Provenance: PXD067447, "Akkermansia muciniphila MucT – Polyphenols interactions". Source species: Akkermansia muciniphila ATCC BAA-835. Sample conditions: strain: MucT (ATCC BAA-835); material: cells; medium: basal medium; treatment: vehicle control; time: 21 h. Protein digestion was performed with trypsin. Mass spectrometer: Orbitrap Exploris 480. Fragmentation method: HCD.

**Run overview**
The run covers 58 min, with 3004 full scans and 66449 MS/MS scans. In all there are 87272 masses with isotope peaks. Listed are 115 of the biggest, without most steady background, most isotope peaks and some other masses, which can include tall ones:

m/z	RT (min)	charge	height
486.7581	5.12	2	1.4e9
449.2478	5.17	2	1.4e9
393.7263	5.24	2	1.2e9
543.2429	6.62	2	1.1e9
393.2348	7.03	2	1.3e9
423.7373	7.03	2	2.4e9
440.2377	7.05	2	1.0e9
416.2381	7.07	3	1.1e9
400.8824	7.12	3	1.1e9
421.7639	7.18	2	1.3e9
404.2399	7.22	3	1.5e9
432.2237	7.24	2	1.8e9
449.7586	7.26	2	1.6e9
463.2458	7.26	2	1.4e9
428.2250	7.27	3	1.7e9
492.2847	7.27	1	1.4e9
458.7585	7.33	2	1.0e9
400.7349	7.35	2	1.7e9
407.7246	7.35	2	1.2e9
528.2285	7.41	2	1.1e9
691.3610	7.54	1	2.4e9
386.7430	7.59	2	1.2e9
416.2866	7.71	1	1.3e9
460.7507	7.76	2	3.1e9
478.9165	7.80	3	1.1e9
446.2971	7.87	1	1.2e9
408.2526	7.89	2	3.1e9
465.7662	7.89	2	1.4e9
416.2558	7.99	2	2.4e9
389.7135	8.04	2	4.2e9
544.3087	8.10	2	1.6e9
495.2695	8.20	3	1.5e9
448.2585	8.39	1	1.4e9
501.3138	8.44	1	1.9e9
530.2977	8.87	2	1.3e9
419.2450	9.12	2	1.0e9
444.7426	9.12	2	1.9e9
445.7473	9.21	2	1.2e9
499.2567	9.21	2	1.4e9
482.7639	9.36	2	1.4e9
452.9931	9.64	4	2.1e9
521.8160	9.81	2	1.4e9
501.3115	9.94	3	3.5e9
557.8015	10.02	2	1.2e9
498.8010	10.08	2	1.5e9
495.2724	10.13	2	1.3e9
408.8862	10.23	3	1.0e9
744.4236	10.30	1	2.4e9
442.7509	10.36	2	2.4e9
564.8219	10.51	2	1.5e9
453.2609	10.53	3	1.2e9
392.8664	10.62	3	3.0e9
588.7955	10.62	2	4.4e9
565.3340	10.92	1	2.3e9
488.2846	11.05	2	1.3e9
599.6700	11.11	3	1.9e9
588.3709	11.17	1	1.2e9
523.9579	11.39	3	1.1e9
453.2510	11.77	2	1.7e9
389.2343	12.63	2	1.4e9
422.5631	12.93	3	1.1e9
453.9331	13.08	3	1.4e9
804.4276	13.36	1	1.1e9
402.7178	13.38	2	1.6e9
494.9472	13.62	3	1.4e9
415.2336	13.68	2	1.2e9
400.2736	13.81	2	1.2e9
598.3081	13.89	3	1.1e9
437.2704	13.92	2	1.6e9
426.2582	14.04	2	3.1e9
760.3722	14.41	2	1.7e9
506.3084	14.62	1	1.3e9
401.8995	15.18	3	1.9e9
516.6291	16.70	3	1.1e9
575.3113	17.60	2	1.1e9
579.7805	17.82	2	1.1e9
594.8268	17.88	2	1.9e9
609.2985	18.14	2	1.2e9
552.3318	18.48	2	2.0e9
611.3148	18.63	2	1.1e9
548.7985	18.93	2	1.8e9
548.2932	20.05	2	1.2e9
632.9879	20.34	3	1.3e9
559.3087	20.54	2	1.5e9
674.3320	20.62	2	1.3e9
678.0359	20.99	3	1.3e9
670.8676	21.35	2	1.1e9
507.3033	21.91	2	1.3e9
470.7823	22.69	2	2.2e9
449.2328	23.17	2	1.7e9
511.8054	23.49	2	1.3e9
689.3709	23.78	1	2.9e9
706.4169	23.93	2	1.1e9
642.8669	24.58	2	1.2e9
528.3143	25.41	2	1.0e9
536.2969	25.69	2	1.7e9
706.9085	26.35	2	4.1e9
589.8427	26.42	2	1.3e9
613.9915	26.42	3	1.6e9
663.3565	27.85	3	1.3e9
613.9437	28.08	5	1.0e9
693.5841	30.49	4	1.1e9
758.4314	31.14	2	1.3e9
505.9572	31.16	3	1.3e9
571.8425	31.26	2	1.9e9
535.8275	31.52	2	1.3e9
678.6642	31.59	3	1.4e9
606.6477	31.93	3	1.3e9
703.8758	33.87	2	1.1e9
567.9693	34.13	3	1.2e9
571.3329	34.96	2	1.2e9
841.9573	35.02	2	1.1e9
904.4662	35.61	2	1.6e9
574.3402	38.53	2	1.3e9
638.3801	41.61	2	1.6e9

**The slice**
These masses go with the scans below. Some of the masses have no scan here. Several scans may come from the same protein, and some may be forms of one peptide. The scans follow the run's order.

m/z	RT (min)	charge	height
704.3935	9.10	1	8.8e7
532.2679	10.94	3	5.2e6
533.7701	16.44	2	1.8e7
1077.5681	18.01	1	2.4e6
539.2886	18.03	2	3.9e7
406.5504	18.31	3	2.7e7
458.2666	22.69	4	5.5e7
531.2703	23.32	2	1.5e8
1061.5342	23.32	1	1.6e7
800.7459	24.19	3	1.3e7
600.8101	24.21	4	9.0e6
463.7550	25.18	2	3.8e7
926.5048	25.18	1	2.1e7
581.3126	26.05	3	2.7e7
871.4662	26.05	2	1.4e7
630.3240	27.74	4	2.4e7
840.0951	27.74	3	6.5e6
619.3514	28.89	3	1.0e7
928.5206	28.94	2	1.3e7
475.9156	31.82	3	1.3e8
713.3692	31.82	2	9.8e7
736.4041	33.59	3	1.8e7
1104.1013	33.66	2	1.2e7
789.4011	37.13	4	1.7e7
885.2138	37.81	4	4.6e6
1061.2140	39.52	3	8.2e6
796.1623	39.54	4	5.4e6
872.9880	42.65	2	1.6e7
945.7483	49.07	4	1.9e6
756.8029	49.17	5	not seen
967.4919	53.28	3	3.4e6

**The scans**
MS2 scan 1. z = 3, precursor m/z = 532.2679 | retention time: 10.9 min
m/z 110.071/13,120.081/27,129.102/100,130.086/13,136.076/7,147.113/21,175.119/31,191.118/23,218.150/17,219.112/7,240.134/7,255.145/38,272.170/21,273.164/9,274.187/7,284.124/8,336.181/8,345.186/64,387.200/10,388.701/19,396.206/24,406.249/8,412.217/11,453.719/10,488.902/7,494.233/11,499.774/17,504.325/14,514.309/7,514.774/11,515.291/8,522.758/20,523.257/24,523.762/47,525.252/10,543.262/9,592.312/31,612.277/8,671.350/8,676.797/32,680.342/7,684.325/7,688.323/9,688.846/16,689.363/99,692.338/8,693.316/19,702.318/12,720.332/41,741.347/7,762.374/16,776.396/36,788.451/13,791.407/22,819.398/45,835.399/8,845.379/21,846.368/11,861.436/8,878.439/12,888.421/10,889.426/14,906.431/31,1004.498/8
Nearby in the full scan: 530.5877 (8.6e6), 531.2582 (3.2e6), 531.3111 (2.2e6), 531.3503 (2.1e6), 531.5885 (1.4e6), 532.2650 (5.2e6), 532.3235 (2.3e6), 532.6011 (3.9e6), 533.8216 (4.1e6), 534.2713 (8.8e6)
Suggested sequence: AFERESVSPGEKMK
Estimated confidence: confident
Could also be: -
Source protein: Protein serine/threonine phosphatase (Amuc_0616, B2UPH6)
Explained peaks:
  147.113 y(1)
  406.249 y(3)
  592.312 y(5)
  689.363 y(6)
  345.186 y(6)(2+)
  776.396 y(7)
  388.701 y(7)(2+)
  688.846 y(12)(2+)
  762.374 y(13)(2+)
  219.112 b(2)
  720.332 b(6)
  819.398 b(7)
  906.431 b(8)
  453.719 b(8)(2+)
  129.102 y(1)-H2O
  130.086 y(1)-NH3
  671.350 y(6)-H2O
  336.181 y(6)-H2O(2+)
  702.318 b(6)-H2O
  888.421 b(8)-H2O
  191.118 a(2)
  692.338 a(6)
  791.407 a(7)
  878.439 a(8)
  284.124 int(PGE)
  412.217 int(PGEK)
  543.262 int(PGEKM)
  120.081 imm(F)

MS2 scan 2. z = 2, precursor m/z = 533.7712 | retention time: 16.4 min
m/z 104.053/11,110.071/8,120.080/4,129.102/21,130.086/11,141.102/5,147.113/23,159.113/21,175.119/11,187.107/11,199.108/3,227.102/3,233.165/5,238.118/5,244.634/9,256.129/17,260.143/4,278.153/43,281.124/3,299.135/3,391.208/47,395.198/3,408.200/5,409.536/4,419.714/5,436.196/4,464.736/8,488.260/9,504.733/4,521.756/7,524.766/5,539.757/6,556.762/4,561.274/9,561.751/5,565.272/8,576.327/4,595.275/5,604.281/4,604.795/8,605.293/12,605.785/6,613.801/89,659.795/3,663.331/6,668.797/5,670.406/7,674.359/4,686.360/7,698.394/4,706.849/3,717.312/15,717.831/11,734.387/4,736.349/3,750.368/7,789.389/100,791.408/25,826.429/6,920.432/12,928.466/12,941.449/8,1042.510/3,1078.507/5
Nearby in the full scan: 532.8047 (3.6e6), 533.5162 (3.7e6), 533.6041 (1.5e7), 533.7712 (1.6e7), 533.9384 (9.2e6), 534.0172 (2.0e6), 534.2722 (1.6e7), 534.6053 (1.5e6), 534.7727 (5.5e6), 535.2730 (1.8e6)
Suggested sequence: IDRAFADMK
Estimated confidence: confident
Could also be: -
Source protein: Glucose-6-phosphate isomerase (pgi, B2UNS2)
Explained peaks:
  147.113 y(1)
  278.153 y(2)
  419.714 y(7)(2+)
  674.359 b(6)
  789.389 b(7)
  395.198 b(7)(2+)
  920.432 b(8)
  129.102 y(1)-H2O
  130.086 y(1)-NH3
  260.143 y(2)-H2O
  524.766 p-H2O(2+)
  104.053 imm(M)
  120.080 imm(F)
Likely also present: VSSVPSNHGESIVMR [z=3] - y(1) 175.119, b(2) 187.107, y(6) 734.387, y(7) 791.408, y(8) 928.466, y(9) 1042.510

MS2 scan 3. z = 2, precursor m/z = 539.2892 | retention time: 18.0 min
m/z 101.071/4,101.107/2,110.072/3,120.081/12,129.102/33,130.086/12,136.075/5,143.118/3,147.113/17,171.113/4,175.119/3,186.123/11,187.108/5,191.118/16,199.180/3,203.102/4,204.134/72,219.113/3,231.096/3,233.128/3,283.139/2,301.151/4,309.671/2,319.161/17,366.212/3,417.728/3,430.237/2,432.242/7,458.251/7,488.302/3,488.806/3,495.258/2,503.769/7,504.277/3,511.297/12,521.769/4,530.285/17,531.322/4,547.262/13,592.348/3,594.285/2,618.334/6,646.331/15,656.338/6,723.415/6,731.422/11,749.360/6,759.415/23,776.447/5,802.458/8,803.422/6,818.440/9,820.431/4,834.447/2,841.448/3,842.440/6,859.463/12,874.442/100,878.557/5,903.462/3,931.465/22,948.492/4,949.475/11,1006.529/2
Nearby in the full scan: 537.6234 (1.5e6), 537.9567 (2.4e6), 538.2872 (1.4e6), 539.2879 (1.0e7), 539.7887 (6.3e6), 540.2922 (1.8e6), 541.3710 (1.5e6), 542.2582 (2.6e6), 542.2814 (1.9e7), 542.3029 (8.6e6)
Suggested sequence: AFGRDVLDGK
Estimated confidence: confident
Could also be: -
Source protein: Glucose-6-phosphate isomerase (pgi, B2UNS2)
Explained peaks:
  147.113 y(1)
  204.134 y(2)
  319.161 y(3)
  859.463 y(8)
  430.237 y(8)(2+)
  1006.529 y(9)
  503.769 y(9)(2+)
  219.113 b(2)
  547.262 b(5)
  646.331 b(6)
  759.415 b(7)
  874.442 b(8)
  931.465 b(9)
  129.102 y(1)-H2O
  130.086 y(1)-NH3
  186.123 y(2)-H2O
  187.108 y(2)-NH3
  301.151 y(3)-H2O
  841.448 y(8)-H2O
  842.440 y(8)-NH3
  495.258 y(9)-NH3(2+)
  191.118 a(2)
  618.334 a(6)
  731.422 a(7)
  903.462 a(9)
  530.285 p-H2O(2+)
  101.107 imm(K)
  120.081 imm(F)

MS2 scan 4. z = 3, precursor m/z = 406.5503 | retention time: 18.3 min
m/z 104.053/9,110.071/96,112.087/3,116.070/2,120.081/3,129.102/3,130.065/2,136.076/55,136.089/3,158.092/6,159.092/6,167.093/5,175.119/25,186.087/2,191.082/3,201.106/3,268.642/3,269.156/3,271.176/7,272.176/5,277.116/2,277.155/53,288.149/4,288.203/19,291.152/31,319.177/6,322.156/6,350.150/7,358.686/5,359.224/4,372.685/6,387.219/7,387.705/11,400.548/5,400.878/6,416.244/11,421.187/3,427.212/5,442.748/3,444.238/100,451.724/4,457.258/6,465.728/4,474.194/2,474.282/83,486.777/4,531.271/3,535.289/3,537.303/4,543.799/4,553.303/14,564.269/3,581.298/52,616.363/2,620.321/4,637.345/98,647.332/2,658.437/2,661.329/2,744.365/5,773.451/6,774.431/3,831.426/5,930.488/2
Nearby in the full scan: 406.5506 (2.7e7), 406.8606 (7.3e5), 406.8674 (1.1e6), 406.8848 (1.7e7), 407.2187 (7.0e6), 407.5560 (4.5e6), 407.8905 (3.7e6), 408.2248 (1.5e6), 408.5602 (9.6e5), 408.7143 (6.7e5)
Suggested sequence: RMVGHYWLR
Estimated confidence: confident
Could also be: -
Source protein: Glucose-6-phosphate isomerase (pgi, B2UNS2)
Explained peaks:
  175.119 y(1)
  288.203 y(2)
  474.282 y(3)
  637.345 y(4)
  319.177 y(4)(2+)
  387.705 y(5)(2+)
  831.426 y(6)
  930.488 y(7)
  531.271 y(8)(2+)
  288.149 b(2)
  387.219 b(3)
  444.238 b(4)
  581.298 b(5)
  291.152 b(5)(2+)
  744.365 b(6)
  372.685 b(6)(2+)
  465.728 b(7)(2+)
  158.092 y(1)-NH3
  271.176 y(2)-NH3
  457.258 y(3)-NH3
  620.321 y(4)-NH3
  427.212 b(4)-NH3
  564.269 b(5)-NH3
  359.224 a(3)
  416.244 a(4)
  553.303 a(5)
  400.548 p-H2O(3+)
  400.878 p-NH3(3+)
  322.156 int(YW-CO)
  350.150 int(YW)
  104.053 imm(M)
  110.071 imm(H)
  112.087 imm(R-NH3)
  136.076 imm(Y)
  159.092 imm(W)

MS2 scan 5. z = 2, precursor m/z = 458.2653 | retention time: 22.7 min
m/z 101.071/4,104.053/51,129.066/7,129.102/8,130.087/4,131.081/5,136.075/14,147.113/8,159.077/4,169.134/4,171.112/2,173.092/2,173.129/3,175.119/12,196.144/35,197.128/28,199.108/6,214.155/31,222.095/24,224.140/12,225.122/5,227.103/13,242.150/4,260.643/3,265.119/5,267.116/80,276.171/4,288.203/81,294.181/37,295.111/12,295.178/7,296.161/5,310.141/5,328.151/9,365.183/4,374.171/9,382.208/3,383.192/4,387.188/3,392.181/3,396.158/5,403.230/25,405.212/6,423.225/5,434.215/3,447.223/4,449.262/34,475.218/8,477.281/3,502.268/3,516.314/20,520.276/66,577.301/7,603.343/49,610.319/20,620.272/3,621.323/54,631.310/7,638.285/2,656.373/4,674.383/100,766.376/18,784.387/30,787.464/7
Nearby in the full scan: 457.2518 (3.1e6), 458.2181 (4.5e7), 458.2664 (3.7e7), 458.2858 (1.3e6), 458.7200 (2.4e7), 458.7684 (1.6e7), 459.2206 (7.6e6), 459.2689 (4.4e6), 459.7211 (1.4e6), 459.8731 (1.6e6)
Suggested sequence: QIASIDLR
Estimated confidence: confident
Could also be: -
Source protein: Polysaccharide export protein (Amuc_2077, B2UPB5)
Explained peaks:
  175.119 y(1)
  288.203 y(2)
  403.230 y(3)
  516.314 y(4)
  603.343 y(5)
  674.383 y(6)
  787.464 y(7)
  242.150 b(2)
  656.373 y(6)-H2O
  224.140 b(2)-H2O
  225.122 b(2)-NH3
  295.178 b(3)-H2O
  296.161 b(3)-NH3
  382.208 b(4)-H2O
  383.192 b(4)-NH3
  610.319 b(6)-H2O
  101.071 a(1)
  214.155 a(2)
  449.262 p-H2O(2+)
  131.081 int(AS-CO)
  159.077 int(AS)
  387.188 int(ASID)
Likely also present: MYTPEFK [z=2] - y(1) 147.113, y(2) 294.181, b(2) 295.111, b(3) 396.158, y(3) 423.225, y(4) 520.276, y(5) 621.323, y(6) 784.387

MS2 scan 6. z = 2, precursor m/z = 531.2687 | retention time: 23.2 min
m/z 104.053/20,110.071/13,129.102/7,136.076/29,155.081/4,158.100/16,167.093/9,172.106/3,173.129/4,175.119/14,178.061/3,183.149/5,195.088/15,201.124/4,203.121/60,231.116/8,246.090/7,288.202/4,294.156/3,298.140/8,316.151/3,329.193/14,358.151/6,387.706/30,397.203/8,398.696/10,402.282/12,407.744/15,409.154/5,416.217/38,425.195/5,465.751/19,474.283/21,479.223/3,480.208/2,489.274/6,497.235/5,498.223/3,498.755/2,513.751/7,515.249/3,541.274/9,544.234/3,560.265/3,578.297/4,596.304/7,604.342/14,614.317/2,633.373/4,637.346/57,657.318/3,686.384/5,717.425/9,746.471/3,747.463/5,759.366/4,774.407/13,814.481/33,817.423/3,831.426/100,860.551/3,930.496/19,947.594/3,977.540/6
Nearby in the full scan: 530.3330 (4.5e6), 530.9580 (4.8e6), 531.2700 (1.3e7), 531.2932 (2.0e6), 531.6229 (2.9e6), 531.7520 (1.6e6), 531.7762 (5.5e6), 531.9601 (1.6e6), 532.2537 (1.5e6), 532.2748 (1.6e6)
Against scan 4, the neutral mass is about 156.11 Da lighter. Recurring here: that scan's y(1), y(2), y(3), y(4), y(5)(2+), y(6) and y(7). Shifted by that mass: that scan's b(3) to 231.116 (b(2) here), b(5) to 425.195 (b(4) here).
Suggested sequence: MVGHYWLR
Estimated confidence: fairly confident
Could also be: -
Source protein: Glucose-6-phosphate isomerase (pgi, B2UNS2)
Explained peaks:
  175.119 y(1)
  288.202 y(2)
  474.283 y(3)
  637.346 y(4)
  774.407 y(5)
  387.706 y(5)(2+)
  831.426 y(6)
  416.217 y(6)(2+)
  930.496 y(7)
  465.751 y(7)(2+)
  231.116 b(2)
  425.195 b(4)
  203.121 a(2)
  397.203 a(4)
  167.093 int(GH-CO)
  195.088 int(GH)
  294.156 int(VGH)
  358.151 int(GHY)
  544.234 int(GHYW)
  104.053 imm(M)
  110.071 imm(H)
  136.076 imm(Y)
Likely also present: QAVDTVYPLSDVRK [z=3] - y(3) 402.282, b(5) 515.249, y(5) 604.342, b(6) 614.317, y(6) 717.425, y(7) 814.481, y(8) 977.540

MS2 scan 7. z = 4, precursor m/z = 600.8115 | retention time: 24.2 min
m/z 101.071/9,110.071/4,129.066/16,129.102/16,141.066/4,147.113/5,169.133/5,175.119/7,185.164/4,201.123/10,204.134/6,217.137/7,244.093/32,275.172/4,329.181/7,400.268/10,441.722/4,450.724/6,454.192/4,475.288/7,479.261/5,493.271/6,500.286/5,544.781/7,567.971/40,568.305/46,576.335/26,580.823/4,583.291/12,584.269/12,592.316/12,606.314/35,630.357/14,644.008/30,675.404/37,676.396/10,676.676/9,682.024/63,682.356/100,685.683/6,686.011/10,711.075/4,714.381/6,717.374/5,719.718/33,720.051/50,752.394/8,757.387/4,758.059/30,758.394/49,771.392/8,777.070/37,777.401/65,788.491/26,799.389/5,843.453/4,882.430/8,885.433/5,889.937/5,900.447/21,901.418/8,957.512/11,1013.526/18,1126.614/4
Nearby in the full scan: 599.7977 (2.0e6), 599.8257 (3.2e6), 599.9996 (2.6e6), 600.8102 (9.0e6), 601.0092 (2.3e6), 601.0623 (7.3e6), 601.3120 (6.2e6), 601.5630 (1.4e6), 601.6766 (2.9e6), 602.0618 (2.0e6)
Suggested sequence: AGDLNIDGNRDVTLIRETNGTR
Estimated confidence: fairly confident
Could also be: -
Source protein: Polysaccharide export protein (Amuc_2077, B2UPB5)
Explained peaks:
  175.119 y(1)
  580.823 y(10)(2+)
  630.357 y(11)(2+)
  567.971 y(15)(3+)
  606.314 y(16)(3+)
  644.008 y(17)(3+)
  682.024 y(18)(3+)
  719.718 y(19)(3+)
  758.059 y(20)(3+)
  777.070 y(21)(3+)
  129.066 b(2)
  244.093 b(3)
  900.447 y(16)-NH3(2+)
  1013.526 y(18)-H2O(2+)
  454.192 b(5)-NH3
  101.071 a(2)
  500.286 int(IRET)
  568.305 y(15)(3+) iso1
  682.356 y(18)(3+) iso1
  720.051 y(19)(3+) iso1
  758.394 y(20)(3+) iso1
  777.401 y(21)(3+) iso1

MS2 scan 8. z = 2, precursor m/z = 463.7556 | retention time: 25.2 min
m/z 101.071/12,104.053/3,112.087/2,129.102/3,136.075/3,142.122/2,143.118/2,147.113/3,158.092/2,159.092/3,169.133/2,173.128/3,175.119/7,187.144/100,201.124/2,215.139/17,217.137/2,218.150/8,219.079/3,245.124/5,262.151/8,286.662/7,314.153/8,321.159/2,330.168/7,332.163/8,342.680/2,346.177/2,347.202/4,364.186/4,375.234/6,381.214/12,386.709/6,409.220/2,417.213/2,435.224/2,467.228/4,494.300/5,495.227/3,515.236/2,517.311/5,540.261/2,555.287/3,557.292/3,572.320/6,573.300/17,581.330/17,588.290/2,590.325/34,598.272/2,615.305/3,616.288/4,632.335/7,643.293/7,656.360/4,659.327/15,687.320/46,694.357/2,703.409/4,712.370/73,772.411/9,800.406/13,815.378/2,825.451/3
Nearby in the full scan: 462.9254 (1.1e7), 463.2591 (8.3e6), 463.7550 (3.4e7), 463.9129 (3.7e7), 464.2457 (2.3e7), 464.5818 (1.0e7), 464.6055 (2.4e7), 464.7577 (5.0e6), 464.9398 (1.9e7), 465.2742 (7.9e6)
Suggested sequence: TIMSLYAK
Estimated confidence: confident
Could also be: -
Source protein: Glucose-6-phosphate isomerase (pgi, B2UNS2)
Explained peaks:
  147.113 y(1)
  218.150 y(2)
  381.214 y(3)
  494.300 y(4)
  581.330 y(5)
  712.370 y(6)
  825.451 y(7)
  215.139 b(2)
  346.177 b(3)
  129.102 y(1)-H2O
  201.124 y(2)-NH3
  364.186 y(3)-NH3
  694.357 y(6)-H2O
  187.144 a(2)
  219.079 int(MS)
  314.153 int(IMS-H2O)
  332.163 int(IMS)
  435.224 int(SLYA)
  495.227 int(MSLY)
  104.053 imm(M)
  136.075 imm(Y)
Likely also present: GWRDTAIQSLSR [z=3] - y(1) 175.119, y(2) 262.151, y(3) 375.234, b(4) 515.236, y(5) 590.325, b(5) 616.288, b(6) 687.320, y(6) 703.409, b(7) 800.406

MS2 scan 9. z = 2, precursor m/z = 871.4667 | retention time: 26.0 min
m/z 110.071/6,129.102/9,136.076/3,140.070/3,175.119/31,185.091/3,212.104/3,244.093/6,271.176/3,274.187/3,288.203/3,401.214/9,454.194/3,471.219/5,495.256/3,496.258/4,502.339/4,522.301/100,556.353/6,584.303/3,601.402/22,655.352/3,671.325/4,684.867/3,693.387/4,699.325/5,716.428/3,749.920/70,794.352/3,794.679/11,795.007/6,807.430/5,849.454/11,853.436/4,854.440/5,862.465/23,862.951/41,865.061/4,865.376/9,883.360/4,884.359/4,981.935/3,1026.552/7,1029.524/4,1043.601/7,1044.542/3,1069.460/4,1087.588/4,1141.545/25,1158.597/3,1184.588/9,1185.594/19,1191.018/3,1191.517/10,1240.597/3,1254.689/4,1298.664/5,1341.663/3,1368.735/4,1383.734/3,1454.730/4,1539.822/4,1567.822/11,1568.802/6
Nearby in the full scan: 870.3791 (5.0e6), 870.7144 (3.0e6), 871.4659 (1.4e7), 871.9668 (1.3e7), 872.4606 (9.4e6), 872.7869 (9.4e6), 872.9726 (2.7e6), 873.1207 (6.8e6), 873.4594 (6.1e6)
Suggested sequence: AGDLNIDGNRDVTLIR
Estimated confidence: confident
Could also be: -
Source protein: Polysaccharide export protein (Amuc_2077, B2UPB5)
Explained peaks:
  175.119 y(1)
  288.203 y(2)
  502.339 y(4)
  601.402 y(5)
  716.428 y(6)
  1043.601 y(9)
  522.301 y(9)(2+)
  693.387 y(12)(2+)
  749.920 y(13)(2+)
  807.430 y(14)(2+)
  244.093 b(3)
  471.219 b(5)
  584.303 b(6)
  699.325 b(7)
  1141.545 b(11)
  1240.597 b(12)
  1341.663 b(13)
  671.325 b(13)(2+)
  1454.730 b(14)
  1567.822 b(15)
  271.176 y(2)-NH3
  1026.552 y(9)-NH3
  1254.689 y(11)-NH3
  1368.735 y(12)-NH3
  684.867 y(12)-NH3(2+)
  454.194 b(5)-NH3
  1539.822 a(15)
  862.465 p-H2O(2+)
  862.951 p-NH3(2+)

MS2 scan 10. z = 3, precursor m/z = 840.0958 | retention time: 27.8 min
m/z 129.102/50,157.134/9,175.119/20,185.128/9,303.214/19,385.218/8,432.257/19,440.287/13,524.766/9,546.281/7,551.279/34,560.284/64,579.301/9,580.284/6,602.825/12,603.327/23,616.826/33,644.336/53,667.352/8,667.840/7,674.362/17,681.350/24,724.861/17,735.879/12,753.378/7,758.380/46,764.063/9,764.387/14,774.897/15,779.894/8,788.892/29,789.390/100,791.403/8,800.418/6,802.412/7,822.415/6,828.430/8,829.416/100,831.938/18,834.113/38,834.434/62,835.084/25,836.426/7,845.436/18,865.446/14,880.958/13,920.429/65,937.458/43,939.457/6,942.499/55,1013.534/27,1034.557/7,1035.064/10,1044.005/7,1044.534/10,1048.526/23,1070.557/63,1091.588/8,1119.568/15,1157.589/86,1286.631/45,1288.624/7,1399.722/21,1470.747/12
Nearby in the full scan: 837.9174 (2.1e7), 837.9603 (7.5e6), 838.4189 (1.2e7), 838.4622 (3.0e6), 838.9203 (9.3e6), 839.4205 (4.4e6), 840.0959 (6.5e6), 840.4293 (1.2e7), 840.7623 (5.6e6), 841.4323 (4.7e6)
Compared with scan 2, this peptide measures about 1451.74 Da heavier. Recurring here: that scan's b(6), b(7) and b(8).
Suggested sequence: IDRAFADMKALESGAIANPDEKR
Estimated confidence: confident
Could also be: -
Source protein: Glucose-6-phosphate isomerase (pgi, B2UNS2)
Explained peaks:
  175.119 y(1)
  303.214 y(2)
  432.257 y(3)
  644.336 y(5)
  758.380 y(6)
  829.416 y(7)
  942.499 y(8)
  1013.534 y(9)
  1070.557 y(10)
  1157.589 y(11)
  579.301 y(11)(2+)
  1286.631 y(12)
  1399.722 y(13)
  1470.747 y(14)
  735.879 y(14)(2+)
  865.446 y(16)(2+)
  764.063 y(21)(3+)
  385.218 b(3)
  603.327 b(5)
  674.362 b(6)
  789.390 b(7)
  920.429 b(8)
  1048.526 b(9)
  524.766 b(9)(2+)
  1119.568 b(10)
  560.284 b(10)(2+)
  616.826 b(11)(2+)
  681.350 b(12)(2+)
  724.861 b(13)(2+)
  753.378 b(14)(2+)
  788.892 b(15)(2+)
  845.436 b(16)(2+)
  880.958 b(17)(2+)
  1044.005 b(20)(2+)
  551.279 b(10)-H2O(2+)
  779.894 b(15)-H2O(2+)
  836.426 b(16)-H2O(2+)
  157.134 int(AL-CO)
  185.128 int(AL)

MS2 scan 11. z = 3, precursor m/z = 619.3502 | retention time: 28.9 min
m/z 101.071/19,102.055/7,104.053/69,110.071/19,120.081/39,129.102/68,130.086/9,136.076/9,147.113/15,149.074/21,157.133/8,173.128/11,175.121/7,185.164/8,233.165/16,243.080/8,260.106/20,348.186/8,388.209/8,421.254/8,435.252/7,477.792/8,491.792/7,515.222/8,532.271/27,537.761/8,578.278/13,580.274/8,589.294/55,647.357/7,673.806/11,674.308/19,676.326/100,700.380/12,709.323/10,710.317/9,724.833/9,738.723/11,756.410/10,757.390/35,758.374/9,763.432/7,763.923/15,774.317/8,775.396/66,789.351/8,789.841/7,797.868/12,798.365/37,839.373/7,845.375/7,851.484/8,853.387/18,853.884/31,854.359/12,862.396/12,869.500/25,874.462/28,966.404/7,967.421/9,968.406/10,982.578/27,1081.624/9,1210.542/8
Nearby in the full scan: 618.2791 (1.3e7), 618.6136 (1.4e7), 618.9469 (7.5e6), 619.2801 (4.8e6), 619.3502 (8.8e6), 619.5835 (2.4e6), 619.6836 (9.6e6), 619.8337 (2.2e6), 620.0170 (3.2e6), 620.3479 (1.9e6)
Suggested sequence: MKQPLGTLLVVSGPSGSGK
Estimated confidence: confident
Could also be: -
Source protein: Guanylate kinase (Amuc_1489, B2UL38)
Explained peaks:
  147.113 y(1)
  348.186 y(4)
  532.271 y(6)
  589.294 y(7)
  676.326 y(8)
  775.396 y(9)
  874.462 y(10)
  756.410 b(7)
  869.500 b(8)
  435.252 b(8)(2+)
  982.578 b(9)
  491.792 b(9)(2+)
  129.102 y(1)-H2O
  130.086 y(1)-NH3
  757.390 y(9)-H2O
  758.374 y(9)-NH3
  851.484 b(8)-H2O
  101.071 imm(Q)
  104.053 imm(M)

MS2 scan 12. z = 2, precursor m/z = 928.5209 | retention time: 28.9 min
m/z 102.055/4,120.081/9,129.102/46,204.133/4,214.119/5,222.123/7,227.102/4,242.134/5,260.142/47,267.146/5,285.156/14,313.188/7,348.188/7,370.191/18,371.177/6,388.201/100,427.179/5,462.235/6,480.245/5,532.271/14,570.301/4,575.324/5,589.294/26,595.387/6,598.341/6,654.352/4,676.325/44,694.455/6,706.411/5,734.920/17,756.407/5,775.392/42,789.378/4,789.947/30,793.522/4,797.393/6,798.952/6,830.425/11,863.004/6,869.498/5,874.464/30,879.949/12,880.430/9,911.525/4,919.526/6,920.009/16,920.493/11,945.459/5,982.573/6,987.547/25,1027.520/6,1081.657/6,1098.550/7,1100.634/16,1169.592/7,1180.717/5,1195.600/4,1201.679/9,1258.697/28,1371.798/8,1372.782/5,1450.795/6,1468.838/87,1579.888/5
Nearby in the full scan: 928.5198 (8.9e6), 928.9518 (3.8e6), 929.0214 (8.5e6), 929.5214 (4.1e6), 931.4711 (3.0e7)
Same neutral mass as scan 11, in a different charge state and at about the same time. Shared peaks include scan 11's b(8), b(9), y(4), y(6), y(7), y(8), y(9) and y(10).
Suggested sequence: MKQPLGTLLVVSGPSGSGK
Estimated confidence: confident
Could also be: -
Source protein: Guanylate kinase (Amuc_1489, B2UL38)
Explained peaks:
  204.133 y(2)
  348.188 y(4)
  532.271 y(6)
  589.294 y(7)
  676.325 y(8)
  775.392 y(9)
  874.464 y(10)
  987.547 y(11)
  1100.634 y(12)
  1201.679 y(13)
  1258.697 y(14)
  1371.798 y(15)
  1468.838 y(16)
  734.920 y(16)(2+)
  798.952 y(17)(2+)
  863.004 y(18)(2+)
  260.142 b(2)
  388.201 b(3)
  598.341 b(5)
  756.407 b(7)
  869.498 b(8)
  982.573 b(9)
  1081.657 b(10)
  1180.717 b(11)
  129.102 y(1)-H2O
  1579.888 y(17)-NH3
  789.947 y(17)-H2O(2+)
  242.134 b(2)-H2O
  370.191 b(3)-H2O
  371.177 b(3)-NH3
  919.526 p-H2O(2+)
  920.009 p-NH3(2+)

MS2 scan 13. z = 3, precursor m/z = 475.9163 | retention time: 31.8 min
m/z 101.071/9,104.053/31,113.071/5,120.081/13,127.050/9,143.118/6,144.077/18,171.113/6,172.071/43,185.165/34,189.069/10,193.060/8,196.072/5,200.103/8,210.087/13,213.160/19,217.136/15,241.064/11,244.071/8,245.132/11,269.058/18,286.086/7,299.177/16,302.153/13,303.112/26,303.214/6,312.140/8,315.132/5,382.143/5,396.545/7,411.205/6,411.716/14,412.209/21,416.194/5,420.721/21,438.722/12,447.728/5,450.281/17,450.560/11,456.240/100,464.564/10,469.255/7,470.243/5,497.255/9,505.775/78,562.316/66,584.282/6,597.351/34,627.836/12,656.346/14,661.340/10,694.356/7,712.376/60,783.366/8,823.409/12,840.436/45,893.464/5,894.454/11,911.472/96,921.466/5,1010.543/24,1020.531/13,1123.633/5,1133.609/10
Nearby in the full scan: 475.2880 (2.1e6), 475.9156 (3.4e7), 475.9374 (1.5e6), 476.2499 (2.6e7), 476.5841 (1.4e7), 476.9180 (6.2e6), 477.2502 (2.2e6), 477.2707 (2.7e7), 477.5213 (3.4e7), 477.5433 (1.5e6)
Suggested sequence: NGMLVAQDFFRK
Estimated confidence: confident
Could also be: -
Source protein: Glucose-6-phosphate isomerase (pgi, B2UNS2)
Explained peaks:
  303.214 y(2)
  450.281 y(3)
  597.351 y(4)
  299.177 y(4)(2+)
  712.376 y(5)
  840.436 y(6)
  420.721 y(6)(2+)
  911.472 y(7)
  456.240 y(7)(2+)
  1010.543 y(8)
  505.775 y(8)(2+)
  1123.633 y(9)
  562.316 y(9)(2+)
  627.836 y(10)(2+)
  656.346 y(11)(2+)
  172.071 b(2)
  303.112 b(3)
  416.194 b(4)
  823.409 y(6)-NH3
  411.716 y(6)-H2O(2+)
  412.209 y(6)-NH3(2+)
  893.464 y(7)-H2O
  894.454 y(7)-NH3
  447.728 y(7)-NH3(2+)
  286.086 b(3)-NH3
  497.255 b(5)-H2O
  144.077 a(2)
  470.243 p-NH3(3+)
  143.118 int(VA-CO)
  171.113 int(VA)
  185.165 int(LV-CO)
  189.069 int(GM)
  200.103 int(AQ)
  213.160 int(LV)
  217.136 int(ML-CO)
  245.132 int(ML)
  302.153 int(GML)
  315.132 int(AQD)
  101.071 imm(Q)
  104.053 imm(M)
  120.081 imm(F)

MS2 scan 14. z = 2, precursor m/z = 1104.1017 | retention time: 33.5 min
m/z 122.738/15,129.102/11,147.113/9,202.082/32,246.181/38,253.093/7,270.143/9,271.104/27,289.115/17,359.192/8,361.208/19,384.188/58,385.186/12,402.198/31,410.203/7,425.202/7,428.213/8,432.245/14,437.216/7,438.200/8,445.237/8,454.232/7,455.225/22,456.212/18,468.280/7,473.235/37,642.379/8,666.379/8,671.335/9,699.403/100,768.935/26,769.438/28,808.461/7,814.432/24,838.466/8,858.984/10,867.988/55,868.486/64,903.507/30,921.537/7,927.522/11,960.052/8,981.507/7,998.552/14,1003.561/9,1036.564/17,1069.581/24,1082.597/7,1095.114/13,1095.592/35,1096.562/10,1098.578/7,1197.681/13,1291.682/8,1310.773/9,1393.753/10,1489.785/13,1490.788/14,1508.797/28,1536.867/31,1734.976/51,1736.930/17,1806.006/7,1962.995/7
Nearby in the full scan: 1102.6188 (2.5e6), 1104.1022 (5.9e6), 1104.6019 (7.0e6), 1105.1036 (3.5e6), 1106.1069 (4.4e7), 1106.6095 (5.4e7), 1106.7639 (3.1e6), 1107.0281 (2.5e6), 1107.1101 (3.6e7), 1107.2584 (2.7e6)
Suggested sequence: NSSLAPTPELKAAIDGPLADVK
Estimated confidence: confident
Could also be: -
Source protein: Glucose-6-phosphate isomerase (pgi, B2UNS2)
Explained peaks:
  147.113 y(1)
  246.181 y(2)
  361.208 y(3)
  432.245 y(4)
  642.379 y(6)
  699.403 y(7)
  814.432 y(8)
  927.522 y(9)
  998.552 y(10)
  1069.581 y(11)
  1197.681 y(12)
  1310.773 y(13)
  1536.867 y(15)
  768.935 y(15)(2+)
  1734.976 y(17)
  867.988 y(17)(2+)
  1806.006 y(18)
  903.507 y(18)(2+)
  960.052 y(19)(2+)
  1003.561 y(20)(2+)
  202.082 b(2)
  289.115 b(3)
  402.198 b(4)
  473.235 b(5)
  671.335 b(7)
  1393.753 b(14)
  1508.797 b(15)
  981.507 b(20)(2+)
  129.102 y(1)-H2O
  858.984 y(17)-H2O(2+)
  271.104 b(3)-H2O
  384.188 b(4)-H2O
  455.225 b(5)-H2O
  456.212 b(5)-NH3
  1490.788 b(15)-H2O
  445.237 a(5)
  1095.592 p-NH3(2+)
  270.143 int(APT)
  359.192 int(SSLA)
  425.202 int(PTPE)
  468.280 int(PELK)
  666.379 int(PTPELK)
  769.438 y(15)(2+) iso1
  868.486 y(17)(2+) iso1

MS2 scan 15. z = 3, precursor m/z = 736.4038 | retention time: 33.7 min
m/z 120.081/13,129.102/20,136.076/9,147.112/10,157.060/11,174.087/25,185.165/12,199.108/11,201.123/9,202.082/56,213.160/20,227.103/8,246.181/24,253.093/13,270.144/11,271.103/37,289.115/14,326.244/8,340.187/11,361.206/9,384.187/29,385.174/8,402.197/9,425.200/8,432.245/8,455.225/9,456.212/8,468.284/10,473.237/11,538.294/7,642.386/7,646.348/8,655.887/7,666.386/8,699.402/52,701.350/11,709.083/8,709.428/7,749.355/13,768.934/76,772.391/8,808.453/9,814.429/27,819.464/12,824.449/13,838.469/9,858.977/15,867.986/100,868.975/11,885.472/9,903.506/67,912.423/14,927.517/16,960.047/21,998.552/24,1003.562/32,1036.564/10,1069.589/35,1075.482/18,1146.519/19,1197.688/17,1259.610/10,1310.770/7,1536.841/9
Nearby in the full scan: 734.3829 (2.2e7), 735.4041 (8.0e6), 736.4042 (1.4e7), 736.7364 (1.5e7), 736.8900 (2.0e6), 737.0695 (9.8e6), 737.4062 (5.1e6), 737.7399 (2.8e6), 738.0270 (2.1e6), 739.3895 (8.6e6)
The same neutral mass as scan 14, in a different charge state and at about the same time. Shared peaks include that scan's y(11), y(12), y(13), y(15)(2+), y(17)(2+), y(18)(2+), y(19)(2+) and y(20)(2+).
Suggested sequence: NSSLAPTPELKAAIDGPLADVK
Estimated confidence: confident
Could also be: -
Source protein: Glucose-6-phosphate isomerase (pgi, B2UNS2)
Explained peaks:
  147.112 y(1)
  246.181 y(2)
  361.206 y(3)
  432.245 y(4)
  642.386 y(6)
  699.402 y(7)
  814.429 y(8)
  927.517 y(9)
  998.552 y(10)
  1069.589 y(11)
  1197.688 y(12)
  1310.770 y(13)
  655.887 y(13)(2+)
  768.934 y(15)(2+)
  819.464 y(16)(2+)
  867.986 y(17)(2+)
  903.506 y(18)(2+)
  960.047 y(19)(2+)
  1003.562 y(20)(2+)
  202.082 b(2)
  289.115 b(3)
  402.197 b(4)
  473.237 b(5)
  129.102 y(1)-H2O
  858.977 y(17)-H2O(2+)
  271.103 b(3)-H2O
  384.187 b(4)-H2O
  385.174 b(4)-NH3
  455.225 b(5)-H2O
  456.212 b(5)-NH3
  174.087 a(2)
  199.108 int(PT)
  201.123 int(SL)
  227.103 int(PE)
  270.144 int(APT)
  340.187 int(PEL)
  425.200 int(PTPE)
  468.284 int(PELK)
  666.386 int(PTPELK)

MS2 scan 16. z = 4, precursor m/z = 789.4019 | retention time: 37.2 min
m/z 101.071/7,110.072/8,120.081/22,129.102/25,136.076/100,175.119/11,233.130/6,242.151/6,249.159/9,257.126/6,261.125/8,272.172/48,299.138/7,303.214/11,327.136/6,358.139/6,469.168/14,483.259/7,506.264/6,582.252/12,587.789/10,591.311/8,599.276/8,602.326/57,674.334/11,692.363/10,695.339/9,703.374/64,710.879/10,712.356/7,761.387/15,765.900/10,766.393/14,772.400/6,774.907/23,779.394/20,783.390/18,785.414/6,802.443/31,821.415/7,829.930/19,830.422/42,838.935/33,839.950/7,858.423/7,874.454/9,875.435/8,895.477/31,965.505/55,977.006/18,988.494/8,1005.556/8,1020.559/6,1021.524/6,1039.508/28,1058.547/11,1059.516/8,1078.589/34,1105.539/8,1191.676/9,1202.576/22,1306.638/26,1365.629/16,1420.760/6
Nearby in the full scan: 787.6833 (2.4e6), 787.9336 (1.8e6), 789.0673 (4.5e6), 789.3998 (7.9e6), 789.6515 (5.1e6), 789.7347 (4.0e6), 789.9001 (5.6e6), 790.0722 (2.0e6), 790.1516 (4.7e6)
Suggested sequence: SKDLFTSPYYYIQQNDIIYVTPSDRK
Estimated confidence: confident
Could also be: -
Source protein: Polysaccharide export protein (Amuc_2077, B2UPB5)
Explained peaks:
  303.214 y(2)
  602.326 y(5)
  703.374 y(6)
  802.443 y(7)
  965.505 y(8)
  483.259 y(8)(2+)
  1078.589 y(9)
  1191.676 y(10)
  710.879 y(12)(2+)
  774.907 y(13)(2+)
  838.935 y(14)(2+)
  895.477 y(15)(2+)
  977.006 y(16)(2+)
  1058.547 y(17)(2+)
  591.311 b(5)
  692.363 b(6)
  779.394 b(7)
  1039.508 b(9)
  1202.576 b(10)
  1365.629 b(11)
  129.102 y(1)-H2O
  785.414 y(7)-NH3
  765.900 y(13)-H2O(2+)
  766.393 y(13)-NH3(2+)
  829.930 y(14)-H2O(2+)
  830.422 y(14)-NH3(2+)
  761.387 b(7)-H2O
  233.130 int(PY-CO)
  242.151 int(IQ)
  257.126 int(QQ)
  261.125 int(PY)
  299.138 int(YY-CO)
  327.136 int(YY)
  358.139 int(QND)
  101.071 imm(Q)
  120.081 imm(F)
  136.076 imm(Y)

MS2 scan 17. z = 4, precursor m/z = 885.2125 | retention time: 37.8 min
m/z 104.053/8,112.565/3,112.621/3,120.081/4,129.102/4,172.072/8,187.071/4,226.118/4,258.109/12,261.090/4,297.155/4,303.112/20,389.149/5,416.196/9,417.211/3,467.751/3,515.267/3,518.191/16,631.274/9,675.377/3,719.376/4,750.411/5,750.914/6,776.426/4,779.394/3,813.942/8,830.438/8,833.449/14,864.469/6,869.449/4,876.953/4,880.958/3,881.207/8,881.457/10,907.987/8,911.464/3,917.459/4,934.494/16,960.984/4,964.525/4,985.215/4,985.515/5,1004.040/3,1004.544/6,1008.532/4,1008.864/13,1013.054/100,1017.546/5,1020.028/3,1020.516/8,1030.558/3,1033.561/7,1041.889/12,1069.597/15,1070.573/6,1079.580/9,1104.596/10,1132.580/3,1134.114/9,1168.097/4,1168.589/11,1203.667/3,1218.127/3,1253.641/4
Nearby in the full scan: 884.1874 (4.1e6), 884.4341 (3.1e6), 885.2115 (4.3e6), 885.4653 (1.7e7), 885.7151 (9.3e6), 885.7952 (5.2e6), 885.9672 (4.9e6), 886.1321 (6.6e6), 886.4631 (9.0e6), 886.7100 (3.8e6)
Compared with scan 13, this peptide measures about 2112.09 Da heavier. The peaks in common include scan 13's b(2), b(3) and b(4).
Suggested sequence: NGMLVAQDFFRKNGLEFAPQAVAVTGTGSRLDK
Estimated confidence: fairly confident
Could also be: -
Source protein: Glucose-6-phosphate isomerase (pgi, B2UNS2)
Explained peaks:
  675.377 y(6)
  776.426 y(7)
  833.449 y(8)
  934.494 y(9)
  467.751 y(9)(2+)
  1033.561 y(10)
  1104.596 y(11)
  1203.667 y(12)
  750.411 y(15)(2+)
  1008.532 y(28)(3+)
  172.072 b(2)
  303.112 b(3)
  416.196 b(4)
  515.267 b(5)
  1132.580 b(20)(2+)
  1168.097 b(21)(2+)
  129.102 y(1)-H2O
  917.459 y(9)-NH3
  880.958 p-NH3(4+)
  297.155 int(APQ)
  104.053 imm(M)
  120.081 imm(F)
  750.914 y(15)(2+) iso1
  881.207 p-NH3(4+) iso1
  881.457 p-NH3(4+) iso2
  1008.864 y(28)(3+) iso1
Likely also present: DAAMELPLSTPNADIVKAVESAREK [z=3] - b(2) 187.071, b(3) 258.109, b(4) 389.149, b(5) 518.191, b(6) 631.274

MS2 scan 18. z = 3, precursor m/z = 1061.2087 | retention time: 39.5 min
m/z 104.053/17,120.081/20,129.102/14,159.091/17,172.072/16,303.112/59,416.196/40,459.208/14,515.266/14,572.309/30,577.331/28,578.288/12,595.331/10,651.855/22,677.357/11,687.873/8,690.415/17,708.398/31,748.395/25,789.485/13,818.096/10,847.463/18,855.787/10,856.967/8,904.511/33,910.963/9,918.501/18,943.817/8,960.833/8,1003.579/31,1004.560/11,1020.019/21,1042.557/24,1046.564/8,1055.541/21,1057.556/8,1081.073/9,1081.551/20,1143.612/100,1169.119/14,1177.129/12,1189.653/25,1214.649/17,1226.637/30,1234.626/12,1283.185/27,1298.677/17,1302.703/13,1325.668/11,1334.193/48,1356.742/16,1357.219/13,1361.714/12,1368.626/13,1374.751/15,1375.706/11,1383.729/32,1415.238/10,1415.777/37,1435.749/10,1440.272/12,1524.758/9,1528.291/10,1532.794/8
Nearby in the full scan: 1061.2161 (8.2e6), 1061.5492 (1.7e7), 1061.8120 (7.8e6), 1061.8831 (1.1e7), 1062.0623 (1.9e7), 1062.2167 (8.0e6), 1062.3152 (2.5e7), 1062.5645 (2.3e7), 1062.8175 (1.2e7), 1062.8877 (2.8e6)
Relative to scan 17, this peptide measures about 356.22 Da lighter. Shared peaks include scan 17's b(2), b(3), b(4) and b(5). Shifted by that mass, divided by the ion's charge: scan 17's y(9) to 578.288 (y(6) here), y(10) to 677.357 (y(7) here), y(11) to 748.395 (y(8) here), y(12) to 847.463 (y(9) here), y(15)(2+) to 572.309 (y(12)(2+) here).
Suggested sequence: NGMLVAQDFFRKNGLEFAPQAVAVTGTGSR
Estimated confidence: confident
Could also be: -
Source protein: Glucose-6-phosphate isomerase (pgi, B2UNS2)
Explained peaks:
  578.288 y(6)
  677.357 y(7)
  748.395 y(8)
  847.463 y(9)
  918.501 y(10)
  1046.564 y(11)
  1143.612 y(12)
  572.309 y(12)(2+)
  1214.649 y(13)
  1361.714 y(14)
  1177.129 y(22)(2+)
  1234.626 y(23)(2+)
  1298.677 y(24)(2+)
  1334.193 y(25)(2+)
  1383.729 y(26)(2+)
  1440.272 y(27)(2+)
  172.072 b(2)
  303.112 b(3)
  416.196 b(4)
  515.266 b(5)
  910.963 b(16)(2+)
  1020.019 b(18)(2+)
  1325.668 y(25)-NH3(2+)
  1055.541 p-NH3(3+)
  104.053 imm(M)
  120.081 imm(F)

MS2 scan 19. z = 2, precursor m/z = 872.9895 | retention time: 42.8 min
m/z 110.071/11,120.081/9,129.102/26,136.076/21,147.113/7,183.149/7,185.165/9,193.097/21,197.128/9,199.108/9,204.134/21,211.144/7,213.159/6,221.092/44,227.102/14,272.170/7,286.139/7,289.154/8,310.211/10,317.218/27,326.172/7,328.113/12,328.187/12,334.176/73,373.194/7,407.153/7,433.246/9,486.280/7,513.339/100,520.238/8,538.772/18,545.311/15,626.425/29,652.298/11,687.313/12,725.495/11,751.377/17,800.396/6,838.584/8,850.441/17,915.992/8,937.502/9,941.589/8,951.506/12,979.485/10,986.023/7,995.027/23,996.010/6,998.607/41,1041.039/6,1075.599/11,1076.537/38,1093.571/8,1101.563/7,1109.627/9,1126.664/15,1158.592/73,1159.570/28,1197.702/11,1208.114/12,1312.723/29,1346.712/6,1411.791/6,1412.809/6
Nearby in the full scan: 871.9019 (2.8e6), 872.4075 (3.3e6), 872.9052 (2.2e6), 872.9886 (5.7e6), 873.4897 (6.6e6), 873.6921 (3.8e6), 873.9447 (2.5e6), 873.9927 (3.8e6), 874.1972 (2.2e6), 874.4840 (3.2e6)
Suggested sequence: GYLVDAQGCIVLPVIGK
Estimated confidence: confident
Could also be: -
Source protein: Polysaccharide export protein (Amuc_2077, B2UPB5)
Explained peaks:
  147.113 y(1)
  204.134 y(2)
  317.218 y(3)
  513.339 y(5)
  626.425 y(6)
  725.495 y(7)
  941.589 y(9)
  998.607 y(10)
  1126.664 y(11)
  1197.702 y(12)
  1312.723 y(13)
  1411.791 y(14)
  221.092 b(2)
  334.176 b(3)
  433.246 b(4)
  129.102 y(1)-H2O
  193.097 a(2)
  183.149 int(LP-CO)
  185.165 int(LV-CO)
  197.128 int(PV)
  211.144 int(LP)
  213.159 int(LV)
  286.139 int(VDA)
  310.211 int(VLP)
  328.187 int(LVD)
  136.076 imm(Y)

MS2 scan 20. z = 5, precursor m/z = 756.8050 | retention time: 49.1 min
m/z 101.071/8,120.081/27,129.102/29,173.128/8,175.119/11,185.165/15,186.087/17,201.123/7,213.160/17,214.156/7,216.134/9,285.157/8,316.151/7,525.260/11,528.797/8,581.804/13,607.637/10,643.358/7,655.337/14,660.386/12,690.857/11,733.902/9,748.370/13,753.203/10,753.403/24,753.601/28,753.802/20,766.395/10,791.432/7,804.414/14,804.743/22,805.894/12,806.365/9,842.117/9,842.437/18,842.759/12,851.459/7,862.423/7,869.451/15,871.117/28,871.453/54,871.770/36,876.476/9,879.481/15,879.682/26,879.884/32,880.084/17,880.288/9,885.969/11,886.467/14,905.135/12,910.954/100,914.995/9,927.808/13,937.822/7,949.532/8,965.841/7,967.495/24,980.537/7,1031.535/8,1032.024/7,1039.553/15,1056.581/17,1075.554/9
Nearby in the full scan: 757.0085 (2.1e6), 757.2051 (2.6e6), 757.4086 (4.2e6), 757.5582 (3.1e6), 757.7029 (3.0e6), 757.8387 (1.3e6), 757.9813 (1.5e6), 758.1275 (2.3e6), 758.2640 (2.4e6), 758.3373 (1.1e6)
Suggested sequence: QLVRYPELGISLDFSKLPLDDAFLSSMQGRIDR
Estimated confidence: confident
Could also be: -
Source protein: Glucose-6-phosphate isomerase (pgi, B2UNS2)
Explained peaks:
  175.119 y(1)
  525.260 y(9)(2+)
  581.804 y(10)(2+)
  655.337 y(11)(2+)
  690.857 y(12)(2+)
  748.370 y(13)(2+)
  805.894 y(14)(2+)
  862.423 y(15)(2+)
  910.954 y(16)(2+)
  607.637 y(16)(3+)
  967.495 y(17)(2+)
  1031.535 y(18)(2+)
  804.414 y(21)(3+)
  842.117 y(22)(3+)
  871.117 y(23)(3+)
  927.808 y(25)(3+)
  660.386 b(5)
  886.467 b(7)
  1056.581 b(9)
  528.797 b(9)(2+)
  980.537 b(17)(2+)
  643.358 b(5)-NH3
  869.451 b(7)-NH3
  1039.553 b(9)-NH3
  733.902 b(13)-H2O(2+)
  851.459 b(15)-NH3(2+)
  914.995 b(16)-H2O(2+)
  101.071 a(1)
  214.156 a(2)
  753.203 p-H2O(5+)
  753.403 p-NH3(5+)
  173.128 int(IS-CO)
  185.165 int(LV-CO)
  186.087 int(QG)
  201.123 int(IS)
  213.160 int(LV)
  216.134 int(SK)
  316.151 int(SLD)
  120.081 imm(F)
  753.601 p-NH3(5+) iso1
  753.802 p-NH3(5+) iso2
  804.743 y(21)(3+) iso1
  871.453 y(23)(3+) iso1

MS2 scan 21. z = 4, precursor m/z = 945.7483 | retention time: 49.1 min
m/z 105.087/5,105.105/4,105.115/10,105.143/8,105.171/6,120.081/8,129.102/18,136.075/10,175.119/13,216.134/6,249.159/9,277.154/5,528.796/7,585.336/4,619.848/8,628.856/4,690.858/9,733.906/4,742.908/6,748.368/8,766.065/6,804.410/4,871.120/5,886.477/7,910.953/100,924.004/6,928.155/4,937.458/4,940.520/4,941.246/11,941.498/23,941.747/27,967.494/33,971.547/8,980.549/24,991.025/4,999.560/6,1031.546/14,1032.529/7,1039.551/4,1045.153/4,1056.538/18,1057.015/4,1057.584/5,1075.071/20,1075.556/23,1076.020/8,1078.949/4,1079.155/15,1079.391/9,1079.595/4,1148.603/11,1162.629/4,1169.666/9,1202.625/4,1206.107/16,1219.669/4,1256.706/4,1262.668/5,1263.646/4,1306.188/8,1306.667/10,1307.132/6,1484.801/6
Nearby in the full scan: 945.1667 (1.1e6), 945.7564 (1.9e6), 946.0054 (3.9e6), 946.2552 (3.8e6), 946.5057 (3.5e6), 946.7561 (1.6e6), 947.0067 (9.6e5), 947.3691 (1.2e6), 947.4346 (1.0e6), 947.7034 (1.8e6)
The same neutral mass as scan 20, at another charge and at about the same time. Shared peaks include that scan's y(1), y(12)(2+), y(13)(2+), y(16)(2+), y(17)(2+), y(18)(2+), y(21)(3+) and y(23)(3+).
Suggested sequence: QLVRYPELGISLDFSKLPLDDAFLSSMQGRIDR
Estimated confidence: fairly confident
Could also be: -
Source protein: Glucose-6-phosphate isomerase (pgi, B2UNS2)
Explained peaks:
  175.119 y(1)
  690.858 y(12)(2+)
  748.368 y(13)(2+)
  910.953 y(16)(2+)
  967.494 y(17)(2+)
  1031.546 y(18)(2+)
  1075.071 y(19)(2+)
  1148.603 y(20)(2+)
  766.065 y(20)(3+)
  1206.107 y(21)(2+)
  804.410 y(21)(3+)
  1262.668 y(22)(2+)
  1306.188 y(23)(2+)
  871.120 y(23)(3+)
  249.159 b(4)(2+)
  886.477 b(7)
  999.560 b(8)
  528.796 b(9)(2+)
  1169.666 b(10)
  585.336 b(10)(2+)
  1256.706 b(11)
  628.856 b(11)(2+)
  1484.801 b(13)
  742.908 b(13)(2+)
  924.004 b(16)(2+)
  980.549 b(17)(2+)
  1202.625 b(32)(3+)
  1039.551 b(9)-NH3
  619.848 b(11)-H2O(2+)
  733.906 b(13)-H2O(2+)
  971.547 b(17)-H2O(2+)
  941.246 p-H2O(4+)
  941.498 p-NH3(4+)
  216.134 int(SK)
  120.081 imm(F)
  136.075 imm(Y)
  941.747 p-NH3(4+) iso1

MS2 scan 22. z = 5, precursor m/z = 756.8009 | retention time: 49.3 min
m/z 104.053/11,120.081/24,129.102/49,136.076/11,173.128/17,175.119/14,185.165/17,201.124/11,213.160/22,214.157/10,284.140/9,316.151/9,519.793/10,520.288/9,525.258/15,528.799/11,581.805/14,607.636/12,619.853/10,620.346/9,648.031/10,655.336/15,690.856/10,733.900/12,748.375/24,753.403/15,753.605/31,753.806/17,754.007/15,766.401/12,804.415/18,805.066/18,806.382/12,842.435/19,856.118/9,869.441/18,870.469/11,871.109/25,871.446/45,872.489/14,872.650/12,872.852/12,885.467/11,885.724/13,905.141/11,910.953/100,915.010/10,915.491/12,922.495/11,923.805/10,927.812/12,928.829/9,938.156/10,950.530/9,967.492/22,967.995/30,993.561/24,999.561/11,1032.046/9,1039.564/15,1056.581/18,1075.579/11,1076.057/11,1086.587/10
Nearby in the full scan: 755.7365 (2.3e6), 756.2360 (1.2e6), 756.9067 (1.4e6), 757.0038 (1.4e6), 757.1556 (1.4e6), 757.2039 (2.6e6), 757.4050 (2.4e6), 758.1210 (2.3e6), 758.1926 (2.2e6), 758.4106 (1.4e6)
The same neutral mass as scan 21, in a different charge state and at about the same time. The peaks in common include that scan's b(8), b(9)(2+), y(1), y(12)(2+), y(13)(2+), y(16)(2+), y(17)(2+) and y(23)(3+).
Suggested sequence: QLVRYPELGISLDFSKLPLDDAFLSSMQGRIDR
Estimated confidence: fairly confident
Could also be: -
Source protein: Glucose-6-phosphate isomerase (pgi, B2UNS2)
Explained peaks:
  175.119 y(1)
  525.258 y(9)(2+)
  581.805 y(10)(2+)
  655.336 y(11)(2+)
  690.856 y(12)(2+)
  748.375 y(13)(2+)
  910.953 y(16)(2+)
  607.636 y(16)(3+)
  967.492 y(17)(2+)
  871.109 y(23)(3+)
  927.812 y(25)(3+)
  999.561 b(8)
  1056.581 b(9)
  528.799 b(9)(2+)
  1039.564 b(9)-NH3
  519.793 b(9)-H2O(2+)
  619.853 b(11)-H2O(2+)
  733.900 b(13)-H2O(2+)
  915.491 b(16)-NH3(2+)
  214.157 a(2)
  173.128 int(IS-CO)
  185.165 int(LV-CO)
  201.124 int(IS)
  213.160 int(LV)
  316.151 int(SLD)
  104.053 imm(M)
  120.081 imm(F)
  136.076 imm(Y)
  871.446 y(23)(3+) iso1
  967.995 y(17)(2+) iso1

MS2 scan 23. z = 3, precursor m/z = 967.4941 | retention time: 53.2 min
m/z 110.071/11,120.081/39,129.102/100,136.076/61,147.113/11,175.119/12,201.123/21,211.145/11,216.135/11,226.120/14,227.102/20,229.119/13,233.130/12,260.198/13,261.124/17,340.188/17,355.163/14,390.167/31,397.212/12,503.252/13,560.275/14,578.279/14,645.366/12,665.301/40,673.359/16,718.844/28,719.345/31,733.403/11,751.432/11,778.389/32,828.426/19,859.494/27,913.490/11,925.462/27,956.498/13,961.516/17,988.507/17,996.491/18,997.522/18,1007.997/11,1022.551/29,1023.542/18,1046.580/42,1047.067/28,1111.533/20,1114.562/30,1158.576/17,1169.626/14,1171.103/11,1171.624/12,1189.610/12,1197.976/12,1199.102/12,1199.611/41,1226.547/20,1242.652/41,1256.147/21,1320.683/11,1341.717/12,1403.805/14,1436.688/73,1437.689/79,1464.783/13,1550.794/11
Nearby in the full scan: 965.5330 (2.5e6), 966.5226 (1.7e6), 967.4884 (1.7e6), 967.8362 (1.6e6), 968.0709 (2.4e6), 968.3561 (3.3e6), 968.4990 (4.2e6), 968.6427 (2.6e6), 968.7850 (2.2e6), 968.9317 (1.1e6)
Suggested sequence: YPELGISLDFSKLPLDDAFLSSMQGR picked at isotope +1
Estimated confidence: confident
Could also be: -
Source protein: Glucose-6-phosphate isomerase (pgi, B2UNS2)
Explained peaks:
  175.119 y(1)
  578.279 y(5)
  665.301 y(6)
  778.389 y(7)
  925.462 y(8)
  996.491 y(9)
  1111.533 y(10)
  1226.547 y(11)
  1436.688 y(13)
  718.844 y(13)(2+)
  956.498 y(17)(2+)
  1199.102 y(22)(2+)
  261.124 b(2)
  390.167 b(3)
  503.252 b(4)
  560.275 b(5)
  673.359 b(6)
  988.507 b(9)
  233.130 a(2)
  645.366 a(6)
  340.188 int(PEL)
  397.212 int(PELG)
  120.081 imm(F)
  136.076 imm(Y)
  719.345 y(13)(2+) iso1
  1199.611 y(22)(2+) iso1
  1437.689 y(13) iso1

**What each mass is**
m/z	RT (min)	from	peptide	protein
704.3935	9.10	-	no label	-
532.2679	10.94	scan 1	AFERESVSPGEKMK	Protein serine/threonine phosphatase (B2UPH6)
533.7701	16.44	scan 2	IDRAFADMK	pgi
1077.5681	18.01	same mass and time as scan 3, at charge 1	AFGRDVLDGK	pgi
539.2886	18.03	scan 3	AFGRDVLDGK	pgi
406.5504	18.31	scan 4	RMVGHYWLR	pgi
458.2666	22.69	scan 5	QIASIDLR	Polysaccharide export protein (B2UPB5)
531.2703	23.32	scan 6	MVGHYWLR	pgi
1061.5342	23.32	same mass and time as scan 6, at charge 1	MVGHYWLR	pgi
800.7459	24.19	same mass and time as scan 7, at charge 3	AGDLNIDGNRDVTLIRETNGTR	Polysaccharide export protein (B2UPB5)
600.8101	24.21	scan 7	AGDLNIDGNRDVTLIRETNGTR	Polysaccharide export protein (B2UPB5)
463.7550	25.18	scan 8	TIMSLYAK	pgi
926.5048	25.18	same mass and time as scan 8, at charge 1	TIMSLYAK	pgi
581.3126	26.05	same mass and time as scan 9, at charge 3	AGDLNIDGNRDVTLIR	Polysaccharide export protein (B2UPB5)
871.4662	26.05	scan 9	AGDLNIDGNRDVTLIR	Polysaccharide export protein (B2UPB5)
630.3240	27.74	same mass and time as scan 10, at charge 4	IDRAFADMKALESGAIANPDEKR	pgi
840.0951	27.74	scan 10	IDRAFADMKALESGAIANPDEKR	pgi
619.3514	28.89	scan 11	MKQPLGTLLVVSGPSGSGK	Guanylate kinase (B2UL38)
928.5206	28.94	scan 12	MKQPLGTLLVVSGPSGSGK	Guanylate kinase (B2UL38)
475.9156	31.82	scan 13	NGMLVAQDFFRK	pgi
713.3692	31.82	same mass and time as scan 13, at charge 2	NGMLVAQDFFRK	pgi
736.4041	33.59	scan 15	NSSLAPTPELKAAIDGPLADVK	pgi
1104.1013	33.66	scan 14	NSSLAPTPELKAAIDGPLADVK	pgi
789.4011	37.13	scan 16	SKDLFTSPYYYIQQNDIIYVTPSDRK	Polysaccharide export protein (B2UPB5)
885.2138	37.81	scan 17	NGMLVAQDFFRKNGLEFAPQAVAVTGTGSRLDK	pgi
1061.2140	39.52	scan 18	NGMLVAQDFFRKNGLEFAPQAVAVTGTGSR	pgi
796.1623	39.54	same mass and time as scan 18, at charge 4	NGMLVAQDFFRKNGLEFAPQAVAVTGTGSR	pgi
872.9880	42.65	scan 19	GYLVDAQGCIVLPVIGK	Polysaccharide export protein (B2UPB5)
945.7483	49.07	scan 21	QLVRYPELGISLDFSKLPLDDAFLSSMQGRIDR	pgi
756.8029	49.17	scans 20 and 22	QLVRYPELGISLDFSKLPLDDAFLSSMQGRIDR	pgi
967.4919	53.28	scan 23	YPELGISLDFSKLPLDDAFLSSMQGR picked at isotope +1	pgi

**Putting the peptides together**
- Scans 2, 3, 4, 6, 8, 10, 13, 14, 15, 17, 18, 20, 21, 22 and 23: 12 peptides of Glucose-6-phosphate isomerase (pgi, B2UNS2). These scans cover residues 2-102 and 179-211 of its 515 residues.
- Scans 5, 7, 9, 16 and 19: 5 peptides of Polysaccharide export protein (Amuc_2077, B2UPB5). These scans cover residues 93-109 and 176-231 of its 260 residues.